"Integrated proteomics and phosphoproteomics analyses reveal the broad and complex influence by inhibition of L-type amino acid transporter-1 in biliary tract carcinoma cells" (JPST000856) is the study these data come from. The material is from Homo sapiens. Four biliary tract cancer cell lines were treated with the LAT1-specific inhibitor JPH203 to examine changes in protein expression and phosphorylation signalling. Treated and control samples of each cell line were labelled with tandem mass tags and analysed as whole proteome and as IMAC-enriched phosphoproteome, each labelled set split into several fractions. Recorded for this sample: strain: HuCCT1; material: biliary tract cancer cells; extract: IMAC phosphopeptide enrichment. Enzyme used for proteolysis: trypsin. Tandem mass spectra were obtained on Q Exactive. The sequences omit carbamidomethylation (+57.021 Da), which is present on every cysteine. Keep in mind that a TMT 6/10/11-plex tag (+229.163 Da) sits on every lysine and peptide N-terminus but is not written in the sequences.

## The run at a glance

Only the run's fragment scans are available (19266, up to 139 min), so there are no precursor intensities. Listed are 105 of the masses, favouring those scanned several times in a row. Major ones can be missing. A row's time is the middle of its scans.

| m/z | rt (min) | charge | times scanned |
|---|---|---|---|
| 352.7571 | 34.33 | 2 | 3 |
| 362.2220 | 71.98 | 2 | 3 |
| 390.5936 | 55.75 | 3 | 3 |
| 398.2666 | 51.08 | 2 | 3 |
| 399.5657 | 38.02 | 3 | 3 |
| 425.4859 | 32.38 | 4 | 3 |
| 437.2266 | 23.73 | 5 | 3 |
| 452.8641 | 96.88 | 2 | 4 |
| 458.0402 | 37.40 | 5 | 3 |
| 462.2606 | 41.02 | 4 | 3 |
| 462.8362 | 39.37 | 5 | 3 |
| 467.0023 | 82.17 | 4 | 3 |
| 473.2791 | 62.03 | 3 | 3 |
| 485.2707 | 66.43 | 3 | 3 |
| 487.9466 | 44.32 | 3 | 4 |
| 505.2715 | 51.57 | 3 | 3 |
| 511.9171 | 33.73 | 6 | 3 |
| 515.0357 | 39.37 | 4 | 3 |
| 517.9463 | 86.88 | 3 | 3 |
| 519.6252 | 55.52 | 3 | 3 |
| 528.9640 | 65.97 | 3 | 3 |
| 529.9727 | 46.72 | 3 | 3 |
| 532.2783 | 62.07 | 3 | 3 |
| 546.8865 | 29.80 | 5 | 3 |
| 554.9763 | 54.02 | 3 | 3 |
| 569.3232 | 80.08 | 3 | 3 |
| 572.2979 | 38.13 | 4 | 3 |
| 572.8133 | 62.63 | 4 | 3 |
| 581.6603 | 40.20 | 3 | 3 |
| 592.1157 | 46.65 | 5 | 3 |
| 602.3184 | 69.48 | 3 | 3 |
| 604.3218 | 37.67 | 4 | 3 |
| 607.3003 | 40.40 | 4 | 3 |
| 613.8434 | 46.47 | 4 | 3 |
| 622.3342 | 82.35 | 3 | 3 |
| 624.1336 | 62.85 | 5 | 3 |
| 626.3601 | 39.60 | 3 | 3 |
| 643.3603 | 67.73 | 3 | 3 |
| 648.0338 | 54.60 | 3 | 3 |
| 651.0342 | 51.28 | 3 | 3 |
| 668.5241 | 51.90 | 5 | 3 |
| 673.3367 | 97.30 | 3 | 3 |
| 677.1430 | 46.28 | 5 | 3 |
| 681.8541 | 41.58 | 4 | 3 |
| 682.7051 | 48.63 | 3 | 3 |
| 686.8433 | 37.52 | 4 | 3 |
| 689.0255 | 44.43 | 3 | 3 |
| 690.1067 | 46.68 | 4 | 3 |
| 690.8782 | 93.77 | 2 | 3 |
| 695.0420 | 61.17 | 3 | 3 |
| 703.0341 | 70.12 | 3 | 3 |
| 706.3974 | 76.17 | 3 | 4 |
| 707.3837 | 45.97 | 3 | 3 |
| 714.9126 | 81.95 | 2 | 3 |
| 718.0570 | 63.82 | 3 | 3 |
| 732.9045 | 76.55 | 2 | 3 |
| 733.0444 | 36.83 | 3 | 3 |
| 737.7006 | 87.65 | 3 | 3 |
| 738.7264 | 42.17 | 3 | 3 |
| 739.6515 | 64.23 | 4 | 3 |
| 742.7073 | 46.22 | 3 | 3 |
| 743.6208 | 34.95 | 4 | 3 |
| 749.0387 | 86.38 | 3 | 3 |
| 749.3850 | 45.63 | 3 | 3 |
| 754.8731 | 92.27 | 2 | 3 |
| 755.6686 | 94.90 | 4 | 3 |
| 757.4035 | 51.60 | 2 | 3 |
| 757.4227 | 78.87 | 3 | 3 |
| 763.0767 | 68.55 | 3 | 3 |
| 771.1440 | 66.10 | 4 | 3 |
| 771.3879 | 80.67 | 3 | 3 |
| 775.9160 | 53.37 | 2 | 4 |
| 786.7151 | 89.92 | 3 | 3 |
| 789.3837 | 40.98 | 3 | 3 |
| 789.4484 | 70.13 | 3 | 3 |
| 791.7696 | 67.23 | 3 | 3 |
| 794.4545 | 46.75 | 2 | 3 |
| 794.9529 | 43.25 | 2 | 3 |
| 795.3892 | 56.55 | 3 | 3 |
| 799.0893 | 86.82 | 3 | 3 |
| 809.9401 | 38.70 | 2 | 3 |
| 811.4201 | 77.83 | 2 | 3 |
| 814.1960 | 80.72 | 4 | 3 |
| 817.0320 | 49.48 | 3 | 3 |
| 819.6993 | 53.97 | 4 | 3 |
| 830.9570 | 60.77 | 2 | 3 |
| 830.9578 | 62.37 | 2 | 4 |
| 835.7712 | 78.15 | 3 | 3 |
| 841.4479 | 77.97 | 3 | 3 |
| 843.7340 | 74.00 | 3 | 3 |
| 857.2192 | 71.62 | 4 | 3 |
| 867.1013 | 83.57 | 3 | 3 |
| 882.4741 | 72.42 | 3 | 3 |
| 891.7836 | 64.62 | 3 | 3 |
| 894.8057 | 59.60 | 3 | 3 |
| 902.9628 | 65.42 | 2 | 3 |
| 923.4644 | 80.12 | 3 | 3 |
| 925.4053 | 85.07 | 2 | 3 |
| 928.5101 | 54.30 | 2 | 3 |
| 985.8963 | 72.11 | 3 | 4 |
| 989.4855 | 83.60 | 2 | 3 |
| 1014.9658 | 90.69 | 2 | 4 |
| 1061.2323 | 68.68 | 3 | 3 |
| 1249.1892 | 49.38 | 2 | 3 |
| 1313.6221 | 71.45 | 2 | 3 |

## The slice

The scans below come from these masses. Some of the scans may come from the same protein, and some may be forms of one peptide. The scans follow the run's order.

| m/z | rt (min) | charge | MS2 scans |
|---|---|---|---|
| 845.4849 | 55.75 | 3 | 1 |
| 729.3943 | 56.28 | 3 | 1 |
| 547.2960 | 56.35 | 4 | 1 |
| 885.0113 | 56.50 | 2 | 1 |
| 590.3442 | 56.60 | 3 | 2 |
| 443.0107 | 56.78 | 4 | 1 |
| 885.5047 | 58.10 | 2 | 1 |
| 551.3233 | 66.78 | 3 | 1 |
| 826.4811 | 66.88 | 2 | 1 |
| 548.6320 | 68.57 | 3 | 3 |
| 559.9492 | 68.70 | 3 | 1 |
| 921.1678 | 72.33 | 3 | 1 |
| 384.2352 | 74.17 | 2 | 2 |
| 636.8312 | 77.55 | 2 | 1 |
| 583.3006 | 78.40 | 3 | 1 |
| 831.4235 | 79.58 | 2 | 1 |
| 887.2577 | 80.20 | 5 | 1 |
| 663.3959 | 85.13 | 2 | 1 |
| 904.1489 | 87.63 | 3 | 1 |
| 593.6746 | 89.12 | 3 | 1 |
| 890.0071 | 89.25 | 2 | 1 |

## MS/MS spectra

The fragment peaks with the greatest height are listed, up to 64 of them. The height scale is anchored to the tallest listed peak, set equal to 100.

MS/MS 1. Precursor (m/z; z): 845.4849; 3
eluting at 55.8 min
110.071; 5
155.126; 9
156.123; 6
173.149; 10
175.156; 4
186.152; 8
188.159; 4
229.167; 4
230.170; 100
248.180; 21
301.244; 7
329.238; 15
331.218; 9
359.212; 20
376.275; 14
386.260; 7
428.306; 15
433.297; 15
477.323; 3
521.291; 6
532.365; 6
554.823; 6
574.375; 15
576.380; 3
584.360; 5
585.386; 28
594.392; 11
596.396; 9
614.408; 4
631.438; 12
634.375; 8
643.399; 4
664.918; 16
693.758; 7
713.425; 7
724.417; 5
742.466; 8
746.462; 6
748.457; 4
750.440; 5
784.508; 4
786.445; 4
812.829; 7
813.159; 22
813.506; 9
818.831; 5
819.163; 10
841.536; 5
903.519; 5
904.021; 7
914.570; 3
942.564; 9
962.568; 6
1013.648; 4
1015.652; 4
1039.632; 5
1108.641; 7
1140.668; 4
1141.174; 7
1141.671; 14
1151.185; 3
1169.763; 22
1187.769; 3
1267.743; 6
Fragment annotation:
- y1+ +K, 376.275
- y2+ +G, 433.297
- y3+ +V, 532.365
- y4+ +V, 631.438
- y5+ +D, 746.462
- y8++ +PKQ, 664.918
- b1+ +E, 359.212
- b4+ +PKE, 942.564
- y4-NH3+, 614.408
- b6-H3PO4+, 1108.641
- b6-H3PO4++, 554.823
- b10-H3PO4++, 903.519
- a1+, 331.218
- a4+, 914.570
- precursor-H3PO4+++, 812.829
- int. PKE, 584.360
- intact tag, 230.170
- b10-H3PO4++ isotope, 904.021
Likeliest peptide: EPKEPS[Phospho]PKQDVVGK [firm]
From: MYND-type zinc finger-containing chromatin reader ZMYND8 (ZMYND8, Q9ULU4)

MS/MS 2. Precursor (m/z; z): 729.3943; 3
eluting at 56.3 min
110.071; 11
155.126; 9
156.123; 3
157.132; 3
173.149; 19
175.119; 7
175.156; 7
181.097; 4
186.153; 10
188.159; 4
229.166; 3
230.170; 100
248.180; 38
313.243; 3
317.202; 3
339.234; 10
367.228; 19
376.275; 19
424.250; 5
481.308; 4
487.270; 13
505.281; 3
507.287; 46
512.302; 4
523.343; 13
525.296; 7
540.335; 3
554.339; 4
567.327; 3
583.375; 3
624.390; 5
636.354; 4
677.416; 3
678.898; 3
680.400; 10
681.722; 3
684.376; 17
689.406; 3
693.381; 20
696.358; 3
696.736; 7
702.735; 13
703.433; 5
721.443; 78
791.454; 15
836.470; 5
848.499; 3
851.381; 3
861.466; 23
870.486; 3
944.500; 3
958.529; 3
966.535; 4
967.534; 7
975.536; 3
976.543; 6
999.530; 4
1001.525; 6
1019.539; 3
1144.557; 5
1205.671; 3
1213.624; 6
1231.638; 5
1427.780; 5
Fragment annotation:
- y1+ +K, 376.275
- y2+ +F, 523.343
- y3+ +T, 624.390
- y4+ +P, 721.443
- y5+ +D, 836.470
- y6+ +Y, 999.530
- y7++ +K, 678.898
- y9++ +PQ, 791.454
- b1+ +H, 367.228
- b2+ +G, 424.250
- y4-H2O+, 703.433
- b3-H3PO4+, 507.287
- b8-H3PO4++, 684.376
- a1+, 339.234
- precursor-H3PO4+++, 696.736
- int. PQK, 583.375
- int. KYD, 636.354
- int. PQKYD, 861.466
- imm H, 110.071
- intact tag, 230.170
Likeliest peptide: HGT[Phospho]PQKYDPTFK [firm]
From: Choline transporter-like protein 2 (SLC44A2, Q8IWA5)

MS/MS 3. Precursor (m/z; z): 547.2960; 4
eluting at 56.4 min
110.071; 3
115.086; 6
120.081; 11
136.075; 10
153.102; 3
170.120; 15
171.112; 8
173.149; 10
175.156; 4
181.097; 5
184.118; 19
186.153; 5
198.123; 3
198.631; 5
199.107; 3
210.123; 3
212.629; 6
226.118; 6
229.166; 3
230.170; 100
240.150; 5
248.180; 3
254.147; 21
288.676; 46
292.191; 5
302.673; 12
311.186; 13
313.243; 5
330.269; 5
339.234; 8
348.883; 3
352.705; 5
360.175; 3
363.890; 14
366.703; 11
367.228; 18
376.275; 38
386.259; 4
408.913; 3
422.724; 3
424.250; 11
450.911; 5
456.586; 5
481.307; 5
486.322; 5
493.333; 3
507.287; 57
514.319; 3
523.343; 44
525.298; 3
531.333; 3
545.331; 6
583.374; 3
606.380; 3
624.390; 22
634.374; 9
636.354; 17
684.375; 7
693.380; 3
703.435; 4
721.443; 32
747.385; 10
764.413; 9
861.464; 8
The same neutral mass as scan 2, at another charge and at about the same time. The peaks in common include scan 2's b1+, b2+, y1+, y2+, y3+ and y4+.
Fragment annotation:
- y1+ +K, 376.275
- y2+ +F, 523.343
- y3+ +T, 624.390
- y4+ +P, 721.443
- b1+ +H, 367.228
- b1++, 184.118
- b2+ +G, 424.250
- b2++, 212.629
- y3-H2O+, 606.380
- y4-H2O+, 703.435
- b3-H3PO4+, 507.287
- b3-H3PO4++, 254.147
- b4-H3PO4++, 302.673
- b5-H3PO4++, 366.703
- b6-H3PO4++, 545.331
- b8-H3PO4++, 684.375
- a1+, 339.234
- int. PT-CO, 171.112
- int. PT-H2O, 181.097
- int. PQ-CO, 198.123
- int. PT, 199.107
- int. PQ, 226.118
- int. QK, 486.322
- int. PQK, 583.374
- int. KYD, 636.354
- int. QKYD, 764.413
- int. PQKYD, 861.464
- imm H, 110.071
- imm F, 120.081
- imm Y, 136.075
- intact tag, 230.170
Likeliest peptide: HGT[Phospho]PQKYDPTFK [firm]
From: Choline transporter-like protein 2 (SLC44A2, Q8IWA5)

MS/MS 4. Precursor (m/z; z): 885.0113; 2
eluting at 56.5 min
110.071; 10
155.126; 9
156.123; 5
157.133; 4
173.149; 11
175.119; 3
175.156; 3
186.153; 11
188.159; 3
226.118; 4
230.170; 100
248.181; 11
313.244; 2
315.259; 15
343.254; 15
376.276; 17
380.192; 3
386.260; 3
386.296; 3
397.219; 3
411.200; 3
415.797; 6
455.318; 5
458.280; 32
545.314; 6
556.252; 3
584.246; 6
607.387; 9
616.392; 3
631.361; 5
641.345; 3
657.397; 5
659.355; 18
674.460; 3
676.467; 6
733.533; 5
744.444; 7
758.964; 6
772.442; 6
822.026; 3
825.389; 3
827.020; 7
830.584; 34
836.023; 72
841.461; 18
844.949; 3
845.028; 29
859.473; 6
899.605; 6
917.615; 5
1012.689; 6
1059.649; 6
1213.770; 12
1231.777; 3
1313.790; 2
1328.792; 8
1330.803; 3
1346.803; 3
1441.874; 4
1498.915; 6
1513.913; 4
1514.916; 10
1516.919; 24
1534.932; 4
Fragment annotation:
- y1+ +K, 376.276
- y2+ +K, 733.533
- y3+ +P, 830.584
- b1+ +I, 343.254
- b2+ +D, 458.280
- b3+ +S, 545.314
- b4+ +N, 659.355
- b5+ +I, 772.442
- y4-H3PO4+, 899.605
- y5-H3PO4+, 1012.689
- y7-H3PO4+, 1213.770
- y7-H3PO4++, 607.387
- y8-H3PO4+, 1328.792
- b4-H2O+, 641.345
- b6-H3PO4+, 841.461
- a1+, 315.259
- a4+, 631.361
- a5+, 744.444
- precursor-H3PO4++, 836.023
- int. PK, 455.318
- intact tag, 230.170
Likeliest peptide: IDSNIS[Phospho]PKK [firm]
From: ESF1 homolog (ESF1, Q9H501)

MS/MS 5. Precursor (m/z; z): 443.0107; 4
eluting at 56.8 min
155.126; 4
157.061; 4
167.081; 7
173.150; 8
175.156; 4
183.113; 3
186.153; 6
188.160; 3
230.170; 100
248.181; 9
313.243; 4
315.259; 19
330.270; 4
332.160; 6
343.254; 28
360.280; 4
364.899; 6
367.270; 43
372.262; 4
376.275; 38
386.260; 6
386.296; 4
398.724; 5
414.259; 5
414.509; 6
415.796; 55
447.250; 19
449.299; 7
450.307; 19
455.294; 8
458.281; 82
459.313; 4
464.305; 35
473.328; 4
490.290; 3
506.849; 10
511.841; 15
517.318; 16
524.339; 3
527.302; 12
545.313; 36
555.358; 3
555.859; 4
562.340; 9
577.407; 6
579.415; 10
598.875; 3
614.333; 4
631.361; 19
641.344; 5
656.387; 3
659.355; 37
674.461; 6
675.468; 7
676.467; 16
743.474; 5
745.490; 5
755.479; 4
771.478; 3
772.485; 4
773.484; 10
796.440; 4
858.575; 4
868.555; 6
The same neutral mass as scan 4, in a different charge state and at about the same time. Shared peaks include that scan's b1+, b2+, b3+, b4+ and y1+.
Fragment annotation:
- y1+ +K, 376.275
- y2++ +K, 367.270
- y3++ +P, 415.796
- b1+ +I, 343.254
- b2+ +D, 458.281
- b3+ +S, 545.313
- b4+ +N, 659.355
- y4-H3PO4++, 450.307
- y4-H2O++, 490.290
- y5-H3PO4++, 506.849
- b3-H2O+, 527.302
- b4-H2O+, 641.344
- a1+, 315.259
- a3+, 517.318
- a4+, 631.361
- intact tag, 230.170
Likeliest peptide: IDSNIS[Phospho]PKK [firm]
From: ESF1 homolog (ESF1, Q9H501)

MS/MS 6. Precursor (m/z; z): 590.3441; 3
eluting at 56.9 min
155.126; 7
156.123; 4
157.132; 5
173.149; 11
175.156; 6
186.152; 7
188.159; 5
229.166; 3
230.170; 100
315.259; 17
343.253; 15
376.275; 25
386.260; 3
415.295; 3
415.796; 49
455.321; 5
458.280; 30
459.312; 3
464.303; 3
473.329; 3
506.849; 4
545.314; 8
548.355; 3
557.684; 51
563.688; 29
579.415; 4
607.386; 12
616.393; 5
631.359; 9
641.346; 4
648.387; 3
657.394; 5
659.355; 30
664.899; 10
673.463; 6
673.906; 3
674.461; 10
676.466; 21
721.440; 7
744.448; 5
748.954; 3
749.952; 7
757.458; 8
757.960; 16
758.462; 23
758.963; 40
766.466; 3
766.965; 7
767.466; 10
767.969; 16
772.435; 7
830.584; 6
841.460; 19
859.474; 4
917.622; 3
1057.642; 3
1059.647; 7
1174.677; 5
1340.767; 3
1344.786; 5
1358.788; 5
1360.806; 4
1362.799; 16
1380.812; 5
Same neutral mass as scan 4, at another charge and at about the same time. Recurring here: scan 4's b1+, b2+, b3+, b4+, b5+, y1+ and y3+.
Fragment annotation:
- y1+ +K, 376.275
- y3+ +PK, 830.584
- y3++, 415.796
- b1+ +I, 343.253
- b2+ +D, 458.280
- b3+ +S, 545.314
- b4+ +N, 659.355
- b5+ +I, 772.435
- y5-H3PO4++, 506.849
- y7-H3PO4++, 607.386
- y8-H3PO4++, 664.899
- b4-H2O+, 641.346
- b6-H3PO4+, 841.460
- b8-H3PO4++, 648.387
- a1+, 315.259
- a4+, 631.359
- a5+, 744.448
- precursor-H3PO4+++, 557.684
- intact tag, 230.170
Likeliest peptide: IDSNIS[Phospho]PKK [firm]
From: ESF1 homolog (ESF1, Q9H501)

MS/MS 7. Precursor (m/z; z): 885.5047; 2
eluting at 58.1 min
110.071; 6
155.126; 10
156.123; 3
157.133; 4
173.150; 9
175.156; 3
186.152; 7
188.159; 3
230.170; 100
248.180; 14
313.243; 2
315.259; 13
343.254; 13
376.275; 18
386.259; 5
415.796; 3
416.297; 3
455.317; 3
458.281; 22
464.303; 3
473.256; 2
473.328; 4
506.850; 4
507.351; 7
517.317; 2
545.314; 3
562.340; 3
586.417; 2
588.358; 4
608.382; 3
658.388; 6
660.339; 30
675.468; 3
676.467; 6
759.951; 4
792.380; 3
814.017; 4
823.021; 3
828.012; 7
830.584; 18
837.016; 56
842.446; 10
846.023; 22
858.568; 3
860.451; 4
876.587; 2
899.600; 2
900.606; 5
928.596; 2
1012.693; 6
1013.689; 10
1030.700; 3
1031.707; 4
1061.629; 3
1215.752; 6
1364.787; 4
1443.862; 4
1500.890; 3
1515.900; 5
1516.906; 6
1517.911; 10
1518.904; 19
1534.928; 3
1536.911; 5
Fragment annotation:
- y1+ +K, 376.275
- y3+ +PK, 830.584
- b1+ +I, 343.254
- b2+ +D, 458.281
- b3+ +S, 545.314
- y4-H3PO4+, 899.600
- y5-H3PO4+, 1012.693
- y5-H3PO4++, 506.850
- a1+, 315.259
- a3+, 517.317
- intact tag, 230.170
- y5-H3PO4++ isotope, 507.351
- y4-H3PO4+ isotope, 900.606
- y5-H3PO4+ isotope, 1013.689
Likeliest peptide: IDSNIS[Phospho]PKK picked at isotope +1 [fair]
From: ESF1 homolog (ESF1, Q9H501), if the peptide is right

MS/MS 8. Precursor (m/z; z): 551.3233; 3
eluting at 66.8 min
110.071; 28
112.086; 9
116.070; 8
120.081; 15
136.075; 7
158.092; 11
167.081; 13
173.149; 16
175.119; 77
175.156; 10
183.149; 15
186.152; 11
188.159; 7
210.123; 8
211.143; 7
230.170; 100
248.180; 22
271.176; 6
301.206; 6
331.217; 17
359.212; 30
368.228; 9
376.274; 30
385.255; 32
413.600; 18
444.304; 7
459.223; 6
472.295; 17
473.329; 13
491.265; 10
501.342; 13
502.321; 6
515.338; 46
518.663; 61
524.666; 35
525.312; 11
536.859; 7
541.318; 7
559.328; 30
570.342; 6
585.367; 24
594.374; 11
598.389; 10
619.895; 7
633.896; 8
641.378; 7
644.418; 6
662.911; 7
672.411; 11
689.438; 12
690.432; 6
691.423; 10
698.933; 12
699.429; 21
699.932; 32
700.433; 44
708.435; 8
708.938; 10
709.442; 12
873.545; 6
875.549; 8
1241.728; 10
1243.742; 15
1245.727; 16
Fragment annotation:
- y1+ +R, 175.119
- y3+ +PL, 385.255
- b1+ +E, 359.212
- b2+ +L, 472.295
- b3+ +S, 559.328
- b4+ +L, 672.411
- b5++ +K, 515.338
- y1-NH3+, 158.092
- y2-NH3+, 271.176
- y3-NH3+, 368.228
- y5-H3PO4+, 525.312
- y9-H3PO4++, 598.389
- b3-H2O+, 541.318
- b7-H3PO4++, 585.367
- b8-H3PO4++, 633.896
- b9-H3PO4++, 690.432
- a1+, 331.217
- a2+, 444.304
- a4+, 644.418
- precursor-H3PO4+++, 518.663
- imm R-NH3, 112.086
- intact tag, 230.170
Likeliest peptide: ELSLKAS[Phospho]PLR [firm]
From: RNA N(6)-adenosine-methyltransferase METTL16 (METTL16, Q86W50)

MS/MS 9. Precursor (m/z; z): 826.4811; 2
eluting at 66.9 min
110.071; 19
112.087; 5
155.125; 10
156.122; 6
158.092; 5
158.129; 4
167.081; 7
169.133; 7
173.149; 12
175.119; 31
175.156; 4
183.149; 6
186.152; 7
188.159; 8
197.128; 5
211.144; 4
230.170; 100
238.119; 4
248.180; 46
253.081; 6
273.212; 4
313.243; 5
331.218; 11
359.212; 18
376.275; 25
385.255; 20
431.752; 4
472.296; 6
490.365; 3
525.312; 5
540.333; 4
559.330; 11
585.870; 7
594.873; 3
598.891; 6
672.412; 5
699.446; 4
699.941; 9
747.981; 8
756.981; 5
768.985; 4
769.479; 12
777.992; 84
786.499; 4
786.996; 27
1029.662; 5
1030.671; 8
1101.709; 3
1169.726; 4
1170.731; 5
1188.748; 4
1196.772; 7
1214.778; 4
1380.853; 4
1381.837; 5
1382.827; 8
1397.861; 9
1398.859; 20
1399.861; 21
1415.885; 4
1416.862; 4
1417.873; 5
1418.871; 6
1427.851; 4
The same neutral mass as scan 8, at another charge and at about the same time. The peaks in common include that scan's b1+, b2+, b3+, b4+, y1+ and y3+.
Fragment annotation:
- y1+ +R, 175.119
- y3+ +PL, 385.255
- b1+ +E, 359.212
- b2+ +L, 472.296
- b3+ +S, 559.330
- b4+ +L, 672.412
- b5+ +K, 1029.662
- y1-NH3+, 158.092
- y5-H3PO4+, 525.312
- b7-H3PO4+, 1169.726
- a1+, 331.218
- imm R-NH3, 112.087
- intact tag, 230.170
- b7-H3PO4+ isotope, 1170.731
Likeliest peptide: ELSLKAS[Phospho]PLR [firm]
From: RNA N(6)-adenosine-methyltransferase METTL16 (METTL16, Q86W50)

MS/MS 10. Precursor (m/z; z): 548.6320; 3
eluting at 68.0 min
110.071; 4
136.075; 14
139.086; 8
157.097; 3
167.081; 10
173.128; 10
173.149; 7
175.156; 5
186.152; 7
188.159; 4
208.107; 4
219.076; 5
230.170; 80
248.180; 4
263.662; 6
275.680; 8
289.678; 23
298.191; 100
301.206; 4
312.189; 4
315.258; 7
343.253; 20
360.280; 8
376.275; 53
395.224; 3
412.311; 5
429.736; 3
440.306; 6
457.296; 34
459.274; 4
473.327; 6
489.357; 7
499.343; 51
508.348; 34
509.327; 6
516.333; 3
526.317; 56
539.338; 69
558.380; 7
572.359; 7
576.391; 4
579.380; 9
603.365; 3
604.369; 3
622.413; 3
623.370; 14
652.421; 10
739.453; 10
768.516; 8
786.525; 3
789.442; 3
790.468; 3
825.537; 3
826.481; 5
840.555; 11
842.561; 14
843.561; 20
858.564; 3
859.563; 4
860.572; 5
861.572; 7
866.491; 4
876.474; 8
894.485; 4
Fragment annotation:
- y1+ +K, 376.275
- y2+ +Y, 539.338
- y3+ +I, 652.421
- y4+ +S, 739.453
- y5+ +S, 826.481
- b1+ +L, 343.253
- b2+ +N, 457.296
- b3-H3PO4+, 526.317
- b4-H3PO4+, 623.370
- b7-H3PO4+, 894.485
- a1+, 315.258
- imm Y, 136.075
- intact tag, 230.170
Likeliest peptide: LNS[Phospho]PPSSIYK [firm]
From: Fibronectin type III domain-containing protein 3B (FNDC3B, Q53EP0)

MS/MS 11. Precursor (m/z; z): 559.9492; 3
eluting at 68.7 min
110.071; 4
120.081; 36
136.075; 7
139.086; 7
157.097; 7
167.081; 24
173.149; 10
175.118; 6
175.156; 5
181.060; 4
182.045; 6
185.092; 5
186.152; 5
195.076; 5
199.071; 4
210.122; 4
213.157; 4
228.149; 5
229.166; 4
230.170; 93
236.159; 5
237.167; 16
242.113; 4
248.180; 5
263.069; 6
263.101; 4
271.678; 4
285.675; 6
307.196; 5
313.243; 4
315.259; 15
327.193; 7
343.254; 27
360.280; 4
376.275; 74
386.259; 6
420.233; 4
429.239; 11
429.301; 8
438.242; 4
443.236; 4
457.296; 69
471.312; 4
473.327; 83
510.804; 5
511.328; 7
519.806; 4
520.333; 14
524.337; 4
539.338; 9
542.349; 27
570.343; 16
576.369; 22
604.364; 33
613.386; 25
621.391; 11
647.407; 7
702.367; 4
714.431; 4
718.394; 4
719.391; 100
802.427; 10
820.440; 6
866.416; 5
Fragment annotation:
- y1+ +K, 376.275
- y2+ +P, 473.327
- y2++, 237.167
- b1+ +L, 343.254
- b2+ +N, 457.296
- b3+ +F, 604.364
- b4+ +D, 719.391
- y3-H3PO4+, 542.349
- y3-H3PO4++, 271.678
- y4-H3PO4+, 613.386
- y4-H3PO4++, 307.196
- y5-H3PO4+, 714.431
- b4-NH3+, 702.367
- b5-CH4SO+, 802.427
- a1+, 315.259
- a2+, 429.301
- a3+, 576.369
- int. DM[Oxidation], 263.069
- int. FD, 263.101
- imm F, 120.081
- intact tag, 230.170
Likeliest peptide: LNFDM[Oxidation]TAS[Phospho]PK [firm]
From: MYND-type zinc finger-containing chromatin reader ZMYND8 (ZMYND8, Q9ULU4)

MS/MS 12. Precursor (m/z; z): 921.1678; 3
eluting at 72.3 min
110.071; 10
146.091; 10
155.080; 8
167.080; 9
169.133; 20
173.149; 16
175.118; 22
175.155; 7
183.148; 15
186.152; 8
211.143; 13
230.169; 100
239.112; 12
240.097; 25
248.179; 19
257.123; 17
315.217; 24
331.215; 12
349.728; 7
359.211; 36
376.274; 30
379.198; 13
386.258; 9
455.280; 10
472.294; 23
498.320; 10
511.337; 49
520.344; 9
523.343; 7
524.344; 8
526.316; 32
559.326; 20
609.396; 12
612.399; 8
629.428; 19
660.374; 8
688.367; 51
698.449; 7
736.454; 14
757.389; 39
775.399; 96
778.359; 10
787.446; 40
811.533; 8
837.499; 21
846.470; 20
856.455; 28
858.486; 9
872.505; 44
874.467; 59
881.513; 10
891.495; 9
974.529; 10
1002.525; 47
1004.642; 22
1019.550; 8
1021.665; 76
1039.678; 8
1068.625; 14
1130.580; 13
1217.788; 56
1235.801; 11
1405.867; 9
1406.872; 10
Fragment annotation:
- y1+ +R, 175.118
- y3+ +PK, 629.428
- y3++, 315.217
- b1+ +E, 359.211
- b2+ +L, 472.294
- b3+ +S, 559.326
- b4+ +E, 688.367
- b5+ +S, 775.399
- b6+ +V, 874.467
- b7+ +Q, 1002.525
- b8+ +Q, 1130.580
- y3-NH3+, 612.399
- y4-H3PO4+, 698.449
- y4-H3PO4++, 349.728
- y5-H3PO4+, 811.533
- y5-H2O+, 891.495
- y7-H3PO4+, 1021.665
- y7-H3PO4++, 511.337
- y9-H3PO4+, 1217.788
- y9-H3PO4++, 609.396
- y11-H3PO4+, 1405.867
- b5-H2O+, 757.389
- b6-H2O+, 856.455
- a1+, 331.215
- a4+, 660.374
- a6+, 846.470
- a7+, 974.529
- int. PL-CO, 183.148
- int. PL, 211.143
- int. QQ, 257.123
- int. PVPLI, 520.344
- intact tag, 230.169
- y11-H3PO4+ isotope, 1406.872
Likeliest peptide: ELSESVQQQSTPVPLIS[Phospho]PKR [firm]
From: MYND-type zinc finger-containing chromatin reader ZMYND8 (ZMYND8, Q9ULU4)

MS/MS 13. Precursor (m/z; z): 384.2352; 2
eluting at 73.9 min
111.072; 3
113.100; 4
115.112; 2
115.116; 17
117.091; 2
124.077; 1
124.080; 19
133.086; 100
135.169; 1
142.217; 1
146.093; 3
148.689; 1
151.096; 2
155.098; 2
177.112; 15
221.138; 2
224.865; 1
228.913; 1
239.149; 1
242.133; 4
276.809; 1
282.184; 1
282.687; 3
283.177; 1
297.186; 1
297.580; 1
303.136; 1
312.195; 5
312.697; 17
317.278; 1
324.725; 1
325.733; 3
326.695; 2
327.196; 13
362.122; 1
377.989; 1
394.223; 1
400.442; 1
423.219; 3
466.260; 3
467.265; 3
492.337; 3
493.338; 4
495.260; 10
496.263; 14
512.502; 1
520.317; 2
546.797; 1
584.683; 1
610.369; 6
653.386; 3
Fragment annotation: -
Likeliest peptide: unidentified

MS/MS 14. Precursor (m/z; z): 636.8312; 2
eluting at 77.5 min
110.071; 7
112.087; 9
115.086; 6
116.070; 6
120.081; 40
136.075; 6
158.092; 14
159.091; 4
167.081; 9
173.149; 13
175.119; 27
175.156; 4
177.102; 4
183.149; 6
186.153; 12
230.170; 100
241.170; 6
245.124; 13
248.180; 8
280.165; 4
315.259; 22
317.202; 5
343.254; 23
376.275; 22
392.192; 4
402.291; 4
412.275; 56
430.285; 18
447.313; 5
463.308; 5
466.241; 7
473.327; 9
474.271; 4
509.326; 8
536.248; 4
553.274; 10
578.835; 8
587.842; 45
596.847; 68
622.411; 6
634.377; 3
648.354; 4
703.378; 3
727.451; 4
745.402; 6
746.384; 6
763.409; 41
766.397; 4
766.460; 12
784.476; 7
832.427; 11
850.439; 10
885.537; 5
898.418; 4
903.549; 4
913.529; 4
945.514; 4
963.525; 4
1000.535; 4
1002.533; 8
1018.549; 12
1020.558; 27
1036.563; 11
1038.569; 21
Fragment annotation:
- y1+ +R, 175.119
- y4+ +GFS, 466.241
- y5+ +S, 553.274
- y7+ +PL, 763.409
- b1+ +L, 343.254
- y1-NH3+, 158.092
- y2-NH3+, 245.124
- y3-NH3+, 392.192
- y5-NH3+, 536.248
- y7-H2O+, 745.402
- y7-NH3+, 746.384
- y8-H3PO4+, 832.427
- b2-H3PO4+, 412.275
- b3-H3PO4+, 509.326
- b4-H3PO4+, 622.411
- b6-H3PO4+, 766.460
- b7-H3PO4+, 913.529
- a1+, 315.259
- precursor-H3PO4++, 587.842
- imm R-NH3, 112.087
- imm F, 120.081
- intact tag, 230.170
Likeliest peptide: LS[Phospho]PLSGFSR [firm]
From: Cingulin (CGN, Q9P2M7)

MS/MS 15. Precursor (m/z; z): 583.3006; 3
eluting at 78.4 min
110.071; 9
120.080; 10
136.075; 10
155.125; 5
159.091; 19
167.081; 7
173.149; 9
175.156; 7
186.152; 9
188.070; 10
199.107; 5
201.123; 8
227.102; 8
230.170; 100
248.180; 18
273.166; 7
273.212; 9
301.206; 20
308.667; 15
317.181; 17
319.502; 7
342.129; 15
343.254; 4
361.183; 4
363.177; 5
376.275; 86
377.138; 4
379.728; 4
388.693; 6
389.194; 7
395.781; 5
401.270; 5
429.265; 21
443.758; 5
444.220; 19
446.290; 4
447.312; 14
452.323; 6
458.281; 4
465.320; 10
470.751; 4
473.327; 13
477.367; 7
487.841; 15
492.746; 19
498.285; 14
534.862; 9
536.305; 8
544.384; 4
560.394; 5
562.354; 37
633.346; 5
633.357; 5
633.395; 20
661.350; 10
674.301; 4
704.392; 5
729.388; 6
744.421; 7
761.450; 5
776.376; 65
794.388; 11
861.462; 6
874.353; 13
Fragment annotation:
- y1+ +K, 376.275
- y2+ +W, 562.354
- y3+ +A, 633.395
- y4+ +Q, 761.450
- b1+ +A, 301.206
- b2+ +Q, 429.265
- b5+ +S[Phospho]YD, 874.353
- y2-NH3++, 273.166
- y4-NH3+, 744.421
- b3-H3PO4+, 498.285
- b4-H3PO4+, 661.350
- b5-H3PO4+, 776.376
- a1+, 273.212
- a2+, 401.270
- imm Y, 136.075
- imm W, 159.091
- intact tag, 230.170
Likeliest peptide: AQS[Phospho]YDIQAWK [firm]
From: PH-interacting protein (PHIP, Q8WWQ0)

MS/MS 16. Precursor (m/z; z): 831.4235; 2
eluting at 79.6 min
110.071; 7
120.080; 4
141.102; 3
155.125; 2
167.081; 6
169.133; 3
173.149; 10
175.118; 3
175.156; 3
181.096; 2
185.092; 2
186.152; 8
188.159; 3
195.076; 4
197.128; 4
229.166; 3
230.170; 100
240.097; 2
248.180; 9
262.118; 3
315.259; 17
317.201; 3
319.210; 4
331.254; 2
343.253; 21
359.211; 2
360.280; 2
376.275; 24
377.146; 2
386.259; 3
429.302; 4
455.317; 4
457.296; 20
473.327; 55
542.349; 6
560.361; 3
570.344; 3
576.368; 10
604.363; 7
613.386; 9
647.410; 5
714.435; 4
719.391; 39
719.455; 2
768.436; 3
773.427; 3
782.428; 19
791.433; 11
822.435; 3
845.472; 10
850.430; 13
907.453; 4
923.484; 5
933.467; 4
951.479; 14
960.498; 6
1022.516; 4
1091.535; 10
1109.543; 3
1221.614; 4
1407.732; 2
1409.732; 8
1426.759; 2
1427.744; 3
Relative to scan 11, the neutral mass is about 15.99 Da lighter. Recurring here: that scan's b1+, b2+, b3+, b4+, y1+ and y2+.
Fragment annotation:
- y1+ +K, 376.275
- y2+ +P, 473.327
- b1+ +L, 343.253
- b2+ +N, 457.296
- b3+ +F, 604.363
- b4+ +D, 719.391
- b5+ +M, 850.430
- b6+ +T, 951.479
- b7+ +A, 1022.516
- y2-H2O+, 455.317
- y3-H3PO4+, 542.349
- y4-H3PO4+, 613.386
- y5-H3PO4+, 714.435
- y6-H3PO4+, 845.472
- y7-H3PO4+, 960.498
- y9-H3PO4+, 1221.614
- b6-H2O+, 933.467
- b8-H3PO4+, 1091.535
- a1+, 315.259
- a2+, 429.302
- a3+, 576.368
- a5+, 822.435
- a6+, 923.484
- precursor-H3PO4++, 782.428
- int. NF, 262.118
- int. NFD, 377.146
- imm F, 120.080
- intact tag, 230.170
Likeliest peptide: LNFDMTAS[Phospho]PK [firm]
From: MYND-type zinc finger-containing chromatin reader ZMYND8 (ZMYND8, Q9ULU4)

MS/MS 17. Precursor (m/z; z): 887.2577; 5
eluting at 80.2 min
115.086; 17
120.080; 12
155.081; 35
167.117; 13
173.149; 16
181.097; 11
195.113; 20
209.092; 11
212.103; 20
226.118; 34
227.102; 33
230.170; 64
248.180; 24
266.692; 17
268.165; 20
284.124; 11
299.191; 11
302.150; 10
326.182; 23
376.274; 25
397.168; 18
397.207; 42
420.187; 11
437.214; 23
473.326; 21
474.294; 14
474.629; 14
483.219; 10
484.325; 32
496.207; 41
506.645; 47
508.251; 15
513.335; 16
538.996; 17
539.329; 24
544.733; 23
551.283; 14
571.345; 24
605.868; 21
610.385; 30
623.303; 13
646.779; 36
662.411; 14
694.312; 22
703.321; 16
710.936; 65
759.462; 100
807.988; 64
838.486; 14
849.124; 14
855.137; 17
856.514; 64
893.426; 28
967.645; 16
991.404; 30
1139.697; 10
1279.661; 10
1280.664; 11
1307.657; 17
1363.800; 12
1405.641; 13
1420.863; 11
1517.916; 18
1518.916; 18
Fragment annotation:
- y1+ +K, 376.274
- y2+ +H, 513.335
- y3+ +P, 610.385
- y4+ +K, 967.645
- y4++, 484.325
- y6+ +GD, 1139.697
- y7++ +A, 605.868
- y8++ +L, 662.411
- y9+ +P, 1420.863
- y9++, 710.936
- y9+++, 474.294
- y10+ +P, 1517.916
- y10++, 759.462
- y10+++, 506.645
- y11++ +P, 807.988
- y11+++, 538.996
- y12++ +P, 856.514
- y12+++, 571.345
- b1+ +S[Phospho], 397.168
- b7+, 991.404
- b7++, 496.207
- b8++ +P, 544.733
- b10++ +FG, 646.779
- b11+ +L, 1405.641
- b11++, 703.321
- b7-H3PO4+, 893.426
- b11-H3PO4+, 1307.657
- b11-H2O++, 694.312
- int. PG, 155.081
- int. PP-CO, 167.117
- int. PP, 195.113
- int. EP-H2O, 209.092
- int. PGG, 212.103
- int. PQ, 226.118
- int. EP, 227.102
- int. GLP, 268.165
- int. GEP, 284.124
- int. PFG, 302.150
- int. PGLE, 397.207
- int. PGGPQ, 437.214
- int. PQAGE, 483.219
- int. PGGPQA, 508.251
- int. PPLAGD, 551.283
- int. PGLEPE, 623.303
- imm F, 120.080
- intact tag, 230.170
- y9+++ isotope, 474.629
- y11+++ isotope, 539.329
- y10+ isotope, 1518.916
Likeliest peptide: S[Phospho]PSHSGEPFGLPGLEPEPGGPQAGEPPPPLAGDKPHK [good]
From: Zinc finger protein 48 (ZNF48, Q96MX3)

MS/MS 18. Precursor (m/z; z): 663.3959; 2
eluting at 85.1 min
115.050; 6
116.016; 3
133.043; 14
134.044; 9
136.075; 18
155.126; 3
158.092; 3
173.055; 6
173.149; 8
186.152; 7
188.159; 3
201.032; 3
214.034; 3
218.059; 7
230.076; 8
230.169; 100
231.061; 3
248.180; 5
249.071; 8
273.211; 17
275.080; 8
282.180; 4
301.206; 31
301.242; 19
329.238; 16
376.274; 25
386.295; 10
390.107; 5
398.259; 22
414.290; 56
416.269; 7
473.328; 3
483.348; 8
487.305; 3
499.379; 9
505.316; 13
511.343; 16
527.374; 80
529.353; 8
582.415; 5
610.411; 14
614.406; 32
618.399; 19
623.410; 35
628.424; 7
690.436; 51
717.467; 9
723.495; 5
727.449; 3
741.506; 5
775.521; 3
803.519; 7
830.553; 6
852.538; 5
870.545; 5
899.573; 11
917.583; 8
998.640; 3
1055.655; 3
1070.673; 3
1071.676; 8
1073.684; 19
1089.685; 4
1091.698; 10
Fragment annotation:
- y1+ +K, 376.274
- y2+ +E, 505.316
- y3+ +L, 618.399
- y4+ +V, 717.467
- y5+ +L, 830.553
- b1+ +V, 329.238
- y2-H2O+, 487.305
- y6-H3PO4+, 899.573
- b2-H3PO4+, 398.259
- b3-H3PO4+, 511.343
- b4-H3PO4+, 610.411
- b5-H3PO4+, 723.495
- b6-H3PO4+, 852.538
- a1+, 301.242
- precursor-H3PO4++, 614.406
- intact tag, 230.169
Likeliest peptide: VS[Phospho]LVLEK [firm]
From: Cingulin (CGN, Q9P2M7)

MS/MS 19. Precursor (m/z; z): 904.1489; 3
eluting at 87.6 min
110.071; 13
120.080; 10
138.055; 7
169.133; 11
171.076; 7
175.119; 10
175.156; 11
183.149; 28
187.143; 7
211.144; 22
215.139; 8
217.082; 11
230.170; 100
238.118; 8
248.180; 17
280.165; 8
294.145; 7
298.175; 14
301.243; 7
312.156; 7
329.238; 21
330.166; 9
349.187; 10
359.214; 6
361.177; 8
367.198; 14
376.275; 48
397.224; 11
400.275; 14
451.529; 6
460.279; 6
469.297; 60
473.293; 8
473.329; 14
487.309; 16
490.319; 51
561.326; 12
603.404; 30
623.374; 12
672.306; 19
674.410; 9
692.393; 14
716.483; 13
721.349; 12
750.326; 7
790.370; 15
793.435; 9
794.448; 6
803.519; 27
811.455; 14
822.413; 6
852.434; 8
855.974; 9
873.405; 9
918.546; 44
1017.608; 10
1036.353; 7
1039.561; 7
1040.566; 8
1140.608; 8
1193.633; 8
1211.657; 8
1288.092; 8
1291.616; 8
Fragment annotation:
- y1+ +K, 376.275
- y2+ +N, 490.319
- y3+ +I, 603.404
- y4+ +L, 716.483
- y5+ +S, 803.519
- y6+ +D, 918.546
- y7+ +V, 1017.608
- b1+ +V, 329.238
- b2+ +A, 400.275
- b5+ +S[Phospho]PG, 721.349
- y2-NH3+, 473.293
- b3-H3PO4+, 469.297
- b5-H3PO4+, 623.374
- b6-H2O+, 790.370
- b7-H3PO4+, 811.455
- b9-H3PO4+, 1039.561
- b10-H3PO4+, 1140.608
- b11-H3PO4+, 1211.657
- b11-H2O+, 1291.616
- a1+, 301.243
- int. PL-CO, 183.149
- int. TI-CO, 187.143
- int. PL, 211.144
- int. TI, 215.139
- int. DT, 217.082
- int. PLS-H2O, 280.165
- int. PLS, 298.175
- int. TID-H2O, 312.156
- int. TID, 330.166
- intact tag, 230.170
- b9-H3PO4+ isotope, 1040.566
Likeliest peptide: VAS[Phospho]PGSTIDTAPLSSVDSLINK [firm]
From: Cingulin (CGN, Q9P2M7)

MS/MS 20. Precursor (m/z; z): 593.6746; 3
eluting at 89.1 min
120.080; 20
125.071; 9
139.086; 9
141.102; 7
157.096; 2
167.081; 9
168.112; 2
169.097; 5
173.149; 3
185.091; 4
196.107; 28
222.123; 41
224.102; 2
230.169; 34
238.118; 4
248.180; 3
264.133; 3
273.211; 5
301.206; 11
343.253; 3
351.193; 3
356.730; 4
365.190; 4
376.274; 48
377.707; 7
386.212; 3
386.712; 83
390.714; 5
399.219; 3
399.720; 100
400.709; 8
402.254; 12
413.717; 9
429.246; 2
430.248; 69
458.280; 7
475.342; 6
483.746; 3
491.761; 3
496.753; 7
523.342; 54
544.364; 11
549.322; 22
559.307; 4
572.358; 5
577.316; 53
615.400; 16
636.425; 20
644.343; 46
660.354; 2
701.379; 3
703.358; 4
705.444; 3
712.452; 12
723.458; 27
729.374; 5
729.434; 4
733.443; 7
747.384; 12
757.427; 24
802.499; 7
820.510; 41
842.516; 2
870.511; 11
Fragment annotation:
- y1+ +K, 376.274
- y2+ +V, 475.342
- b1+ +L, 343.253
- b2+ +D, 458.280
- b4+ +AD, 644.343
- b5+ +L, 757.427
- b6+ +L, 870.511
- y3-H3PO4+, 544.364
- y4-H3PO4+, 615.400
- y5-H3PO4+, 712.452
- y5-H3PO4++, 356.730
- a5+, 729.434
- a6+, 842.516
- intact tag, 230.169
Likeliest peptide: LDADLLVPAS[Phospho]VK [firm]
From: PH-interacting protein (PHIP, Q8WWQ0)

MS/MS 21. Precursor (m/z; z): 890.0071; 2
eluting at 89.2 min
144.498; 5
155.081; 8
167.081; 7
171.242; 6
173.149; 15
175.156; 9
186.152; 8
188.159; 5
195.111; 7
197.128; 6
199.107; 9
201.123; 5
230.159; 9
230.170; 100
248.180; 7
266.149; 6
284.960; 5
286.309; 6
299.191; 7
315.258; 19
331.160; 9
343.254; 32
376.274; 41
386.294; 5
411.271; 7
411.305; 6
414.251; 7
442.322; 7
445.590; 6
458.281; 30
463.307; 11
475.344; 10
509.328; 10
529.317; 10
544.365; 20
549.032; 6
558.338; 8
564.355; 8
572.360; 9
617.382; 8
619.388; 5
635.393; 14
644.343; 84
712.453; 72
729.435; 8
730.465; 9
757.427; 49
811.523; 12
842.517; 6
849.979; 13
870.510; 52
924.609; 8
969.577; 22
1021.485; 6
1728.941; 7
Same neutral mass as scan 20, in a different charge state and at about the same time. The peaks in common include scan 20's b1+, b2+, b4+, b5+, b6+, y1+ and y2+.
Fragment annotation:
- y1+ +K, 376.274
- y2+ +V, 475.344
- b1+ +L, 343.254
- b2+ +D, 458.281
- b3+ +A, 529.317
- b4+ +D, 644.343
- b5+ +L, 757.427
- b6+ +L, 870.510
- b7+ +V, 969.577
- y3-H3PO4+, 544.365
- y5-H3PO4+, 712.453
- y6-H3PO4+, 811.523
- y7-H3PO4+, 924.609
- a1+, 315.258
- a5+, 729.435
- a6+, 842.517
- int. VP, 197.128
- intact tag, 230.170
Likeliest peptide: LDADLLVPAS[Phospho]VK [firm]
From: PH-interacting protein (PHIP, Q8WWQ0)

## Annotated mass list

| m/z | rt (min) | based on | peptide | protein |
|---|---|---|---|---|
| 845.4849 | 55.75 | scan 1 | EPKEPS[Phospho]PKQDVVGK | ZMYND8 |
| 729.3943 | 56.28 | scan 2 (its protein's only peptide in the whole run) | HGT[Phospho]PQKYDPTFK | SLC44A2 (rests on one peptide) |
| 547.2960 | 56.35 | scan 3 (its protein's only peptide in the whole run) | HGT[Phospho]PQKYDPTFK | SLC44A2 (rests on one peptide) |
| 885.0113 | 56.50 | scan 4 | IDSNIS[Phospho]PKK | ESF1 |
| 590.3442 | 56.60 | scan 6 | IDSNIS[Phospho]PKK | ESF1 |
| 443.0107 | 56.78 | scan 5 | IDSNIS[Phospho]PKK | ESF1 |
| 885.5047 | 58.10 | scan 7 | IDSNIS[Phospho]PKK picked at isotope +1 (uncertain) | ESF1, if the peptide is right |
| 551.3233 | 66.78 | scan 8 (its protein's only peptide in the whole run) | ELSLKAS[Phospho]PLR | METTL16 (rests on one peptide) |
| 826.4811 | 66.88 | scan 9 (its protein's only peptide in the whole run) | ELSLKAS[Phospho]PLR | METTL16 (rests on one peptide) |
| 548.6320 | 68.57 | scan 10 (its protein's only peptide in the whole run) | LNS[Phospho]PPSSIYK | FNDC3B (rests on one peptide) |
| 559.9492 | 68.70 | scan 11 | LNFDM[Oxidation]TAS[Phospho]PK | ZMYND8 |
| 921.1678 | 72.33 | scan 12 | ELSESVQQQSTPVPLIS[Phospho]PKR | ZMYND8 |
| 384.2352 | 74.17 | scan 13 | not assigned | - |
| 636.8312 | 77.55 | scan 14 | LS[Phospho]PLSGFSR | CGN |
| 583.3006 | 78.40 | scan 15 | AQS[Phospho]YDIQAWK | PHIP |
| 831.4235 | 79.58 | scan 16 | LNFDMTAS[Phospho]PK | ZMYND8 |
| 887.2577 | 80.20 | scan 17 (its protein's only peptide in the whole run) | S[Phospho]PSHSGEPFGLPGLEPEPGGPQAGEPPPPLAGDKPHK | ZNF48 (rests on one peptide) |
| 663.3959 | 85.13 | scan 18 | VS[Phospho]LVLEK | CGN |
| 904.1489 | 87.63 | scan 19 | VAS[Phospho]PGSTIDTAPLSSVDSLINK | CGN |
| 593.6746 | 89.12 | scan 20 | LDADLLVPAS[Phospho]VK | PHIP |
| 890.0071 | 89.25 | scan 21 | LDADLLVPAS[Phospho]VK | PHIP |

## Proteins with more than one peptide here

- Scans 1, 11, 12 and 16: 3 peptides of MYND-type zinc finger-containing chromatin reader ZMYND8 (ZMYND8, Q9ULU4). These scans cover residues 399-408, 531-550 and 732-745 of its 1186 residues.
- Scans 14, 18 and 19: 3 peptides of Cingulin (CGN, Q9P2M7). These scans cover residues 163-184, 257-265 and 337-343 of its 1203 residues.
- Scans 15, 20 and 21: 2 peptides of PH-interacting protein (PHIP, Q8WWQ0). These scans cover residues 1313-1322 and 1725-1736 of its 1821 residues.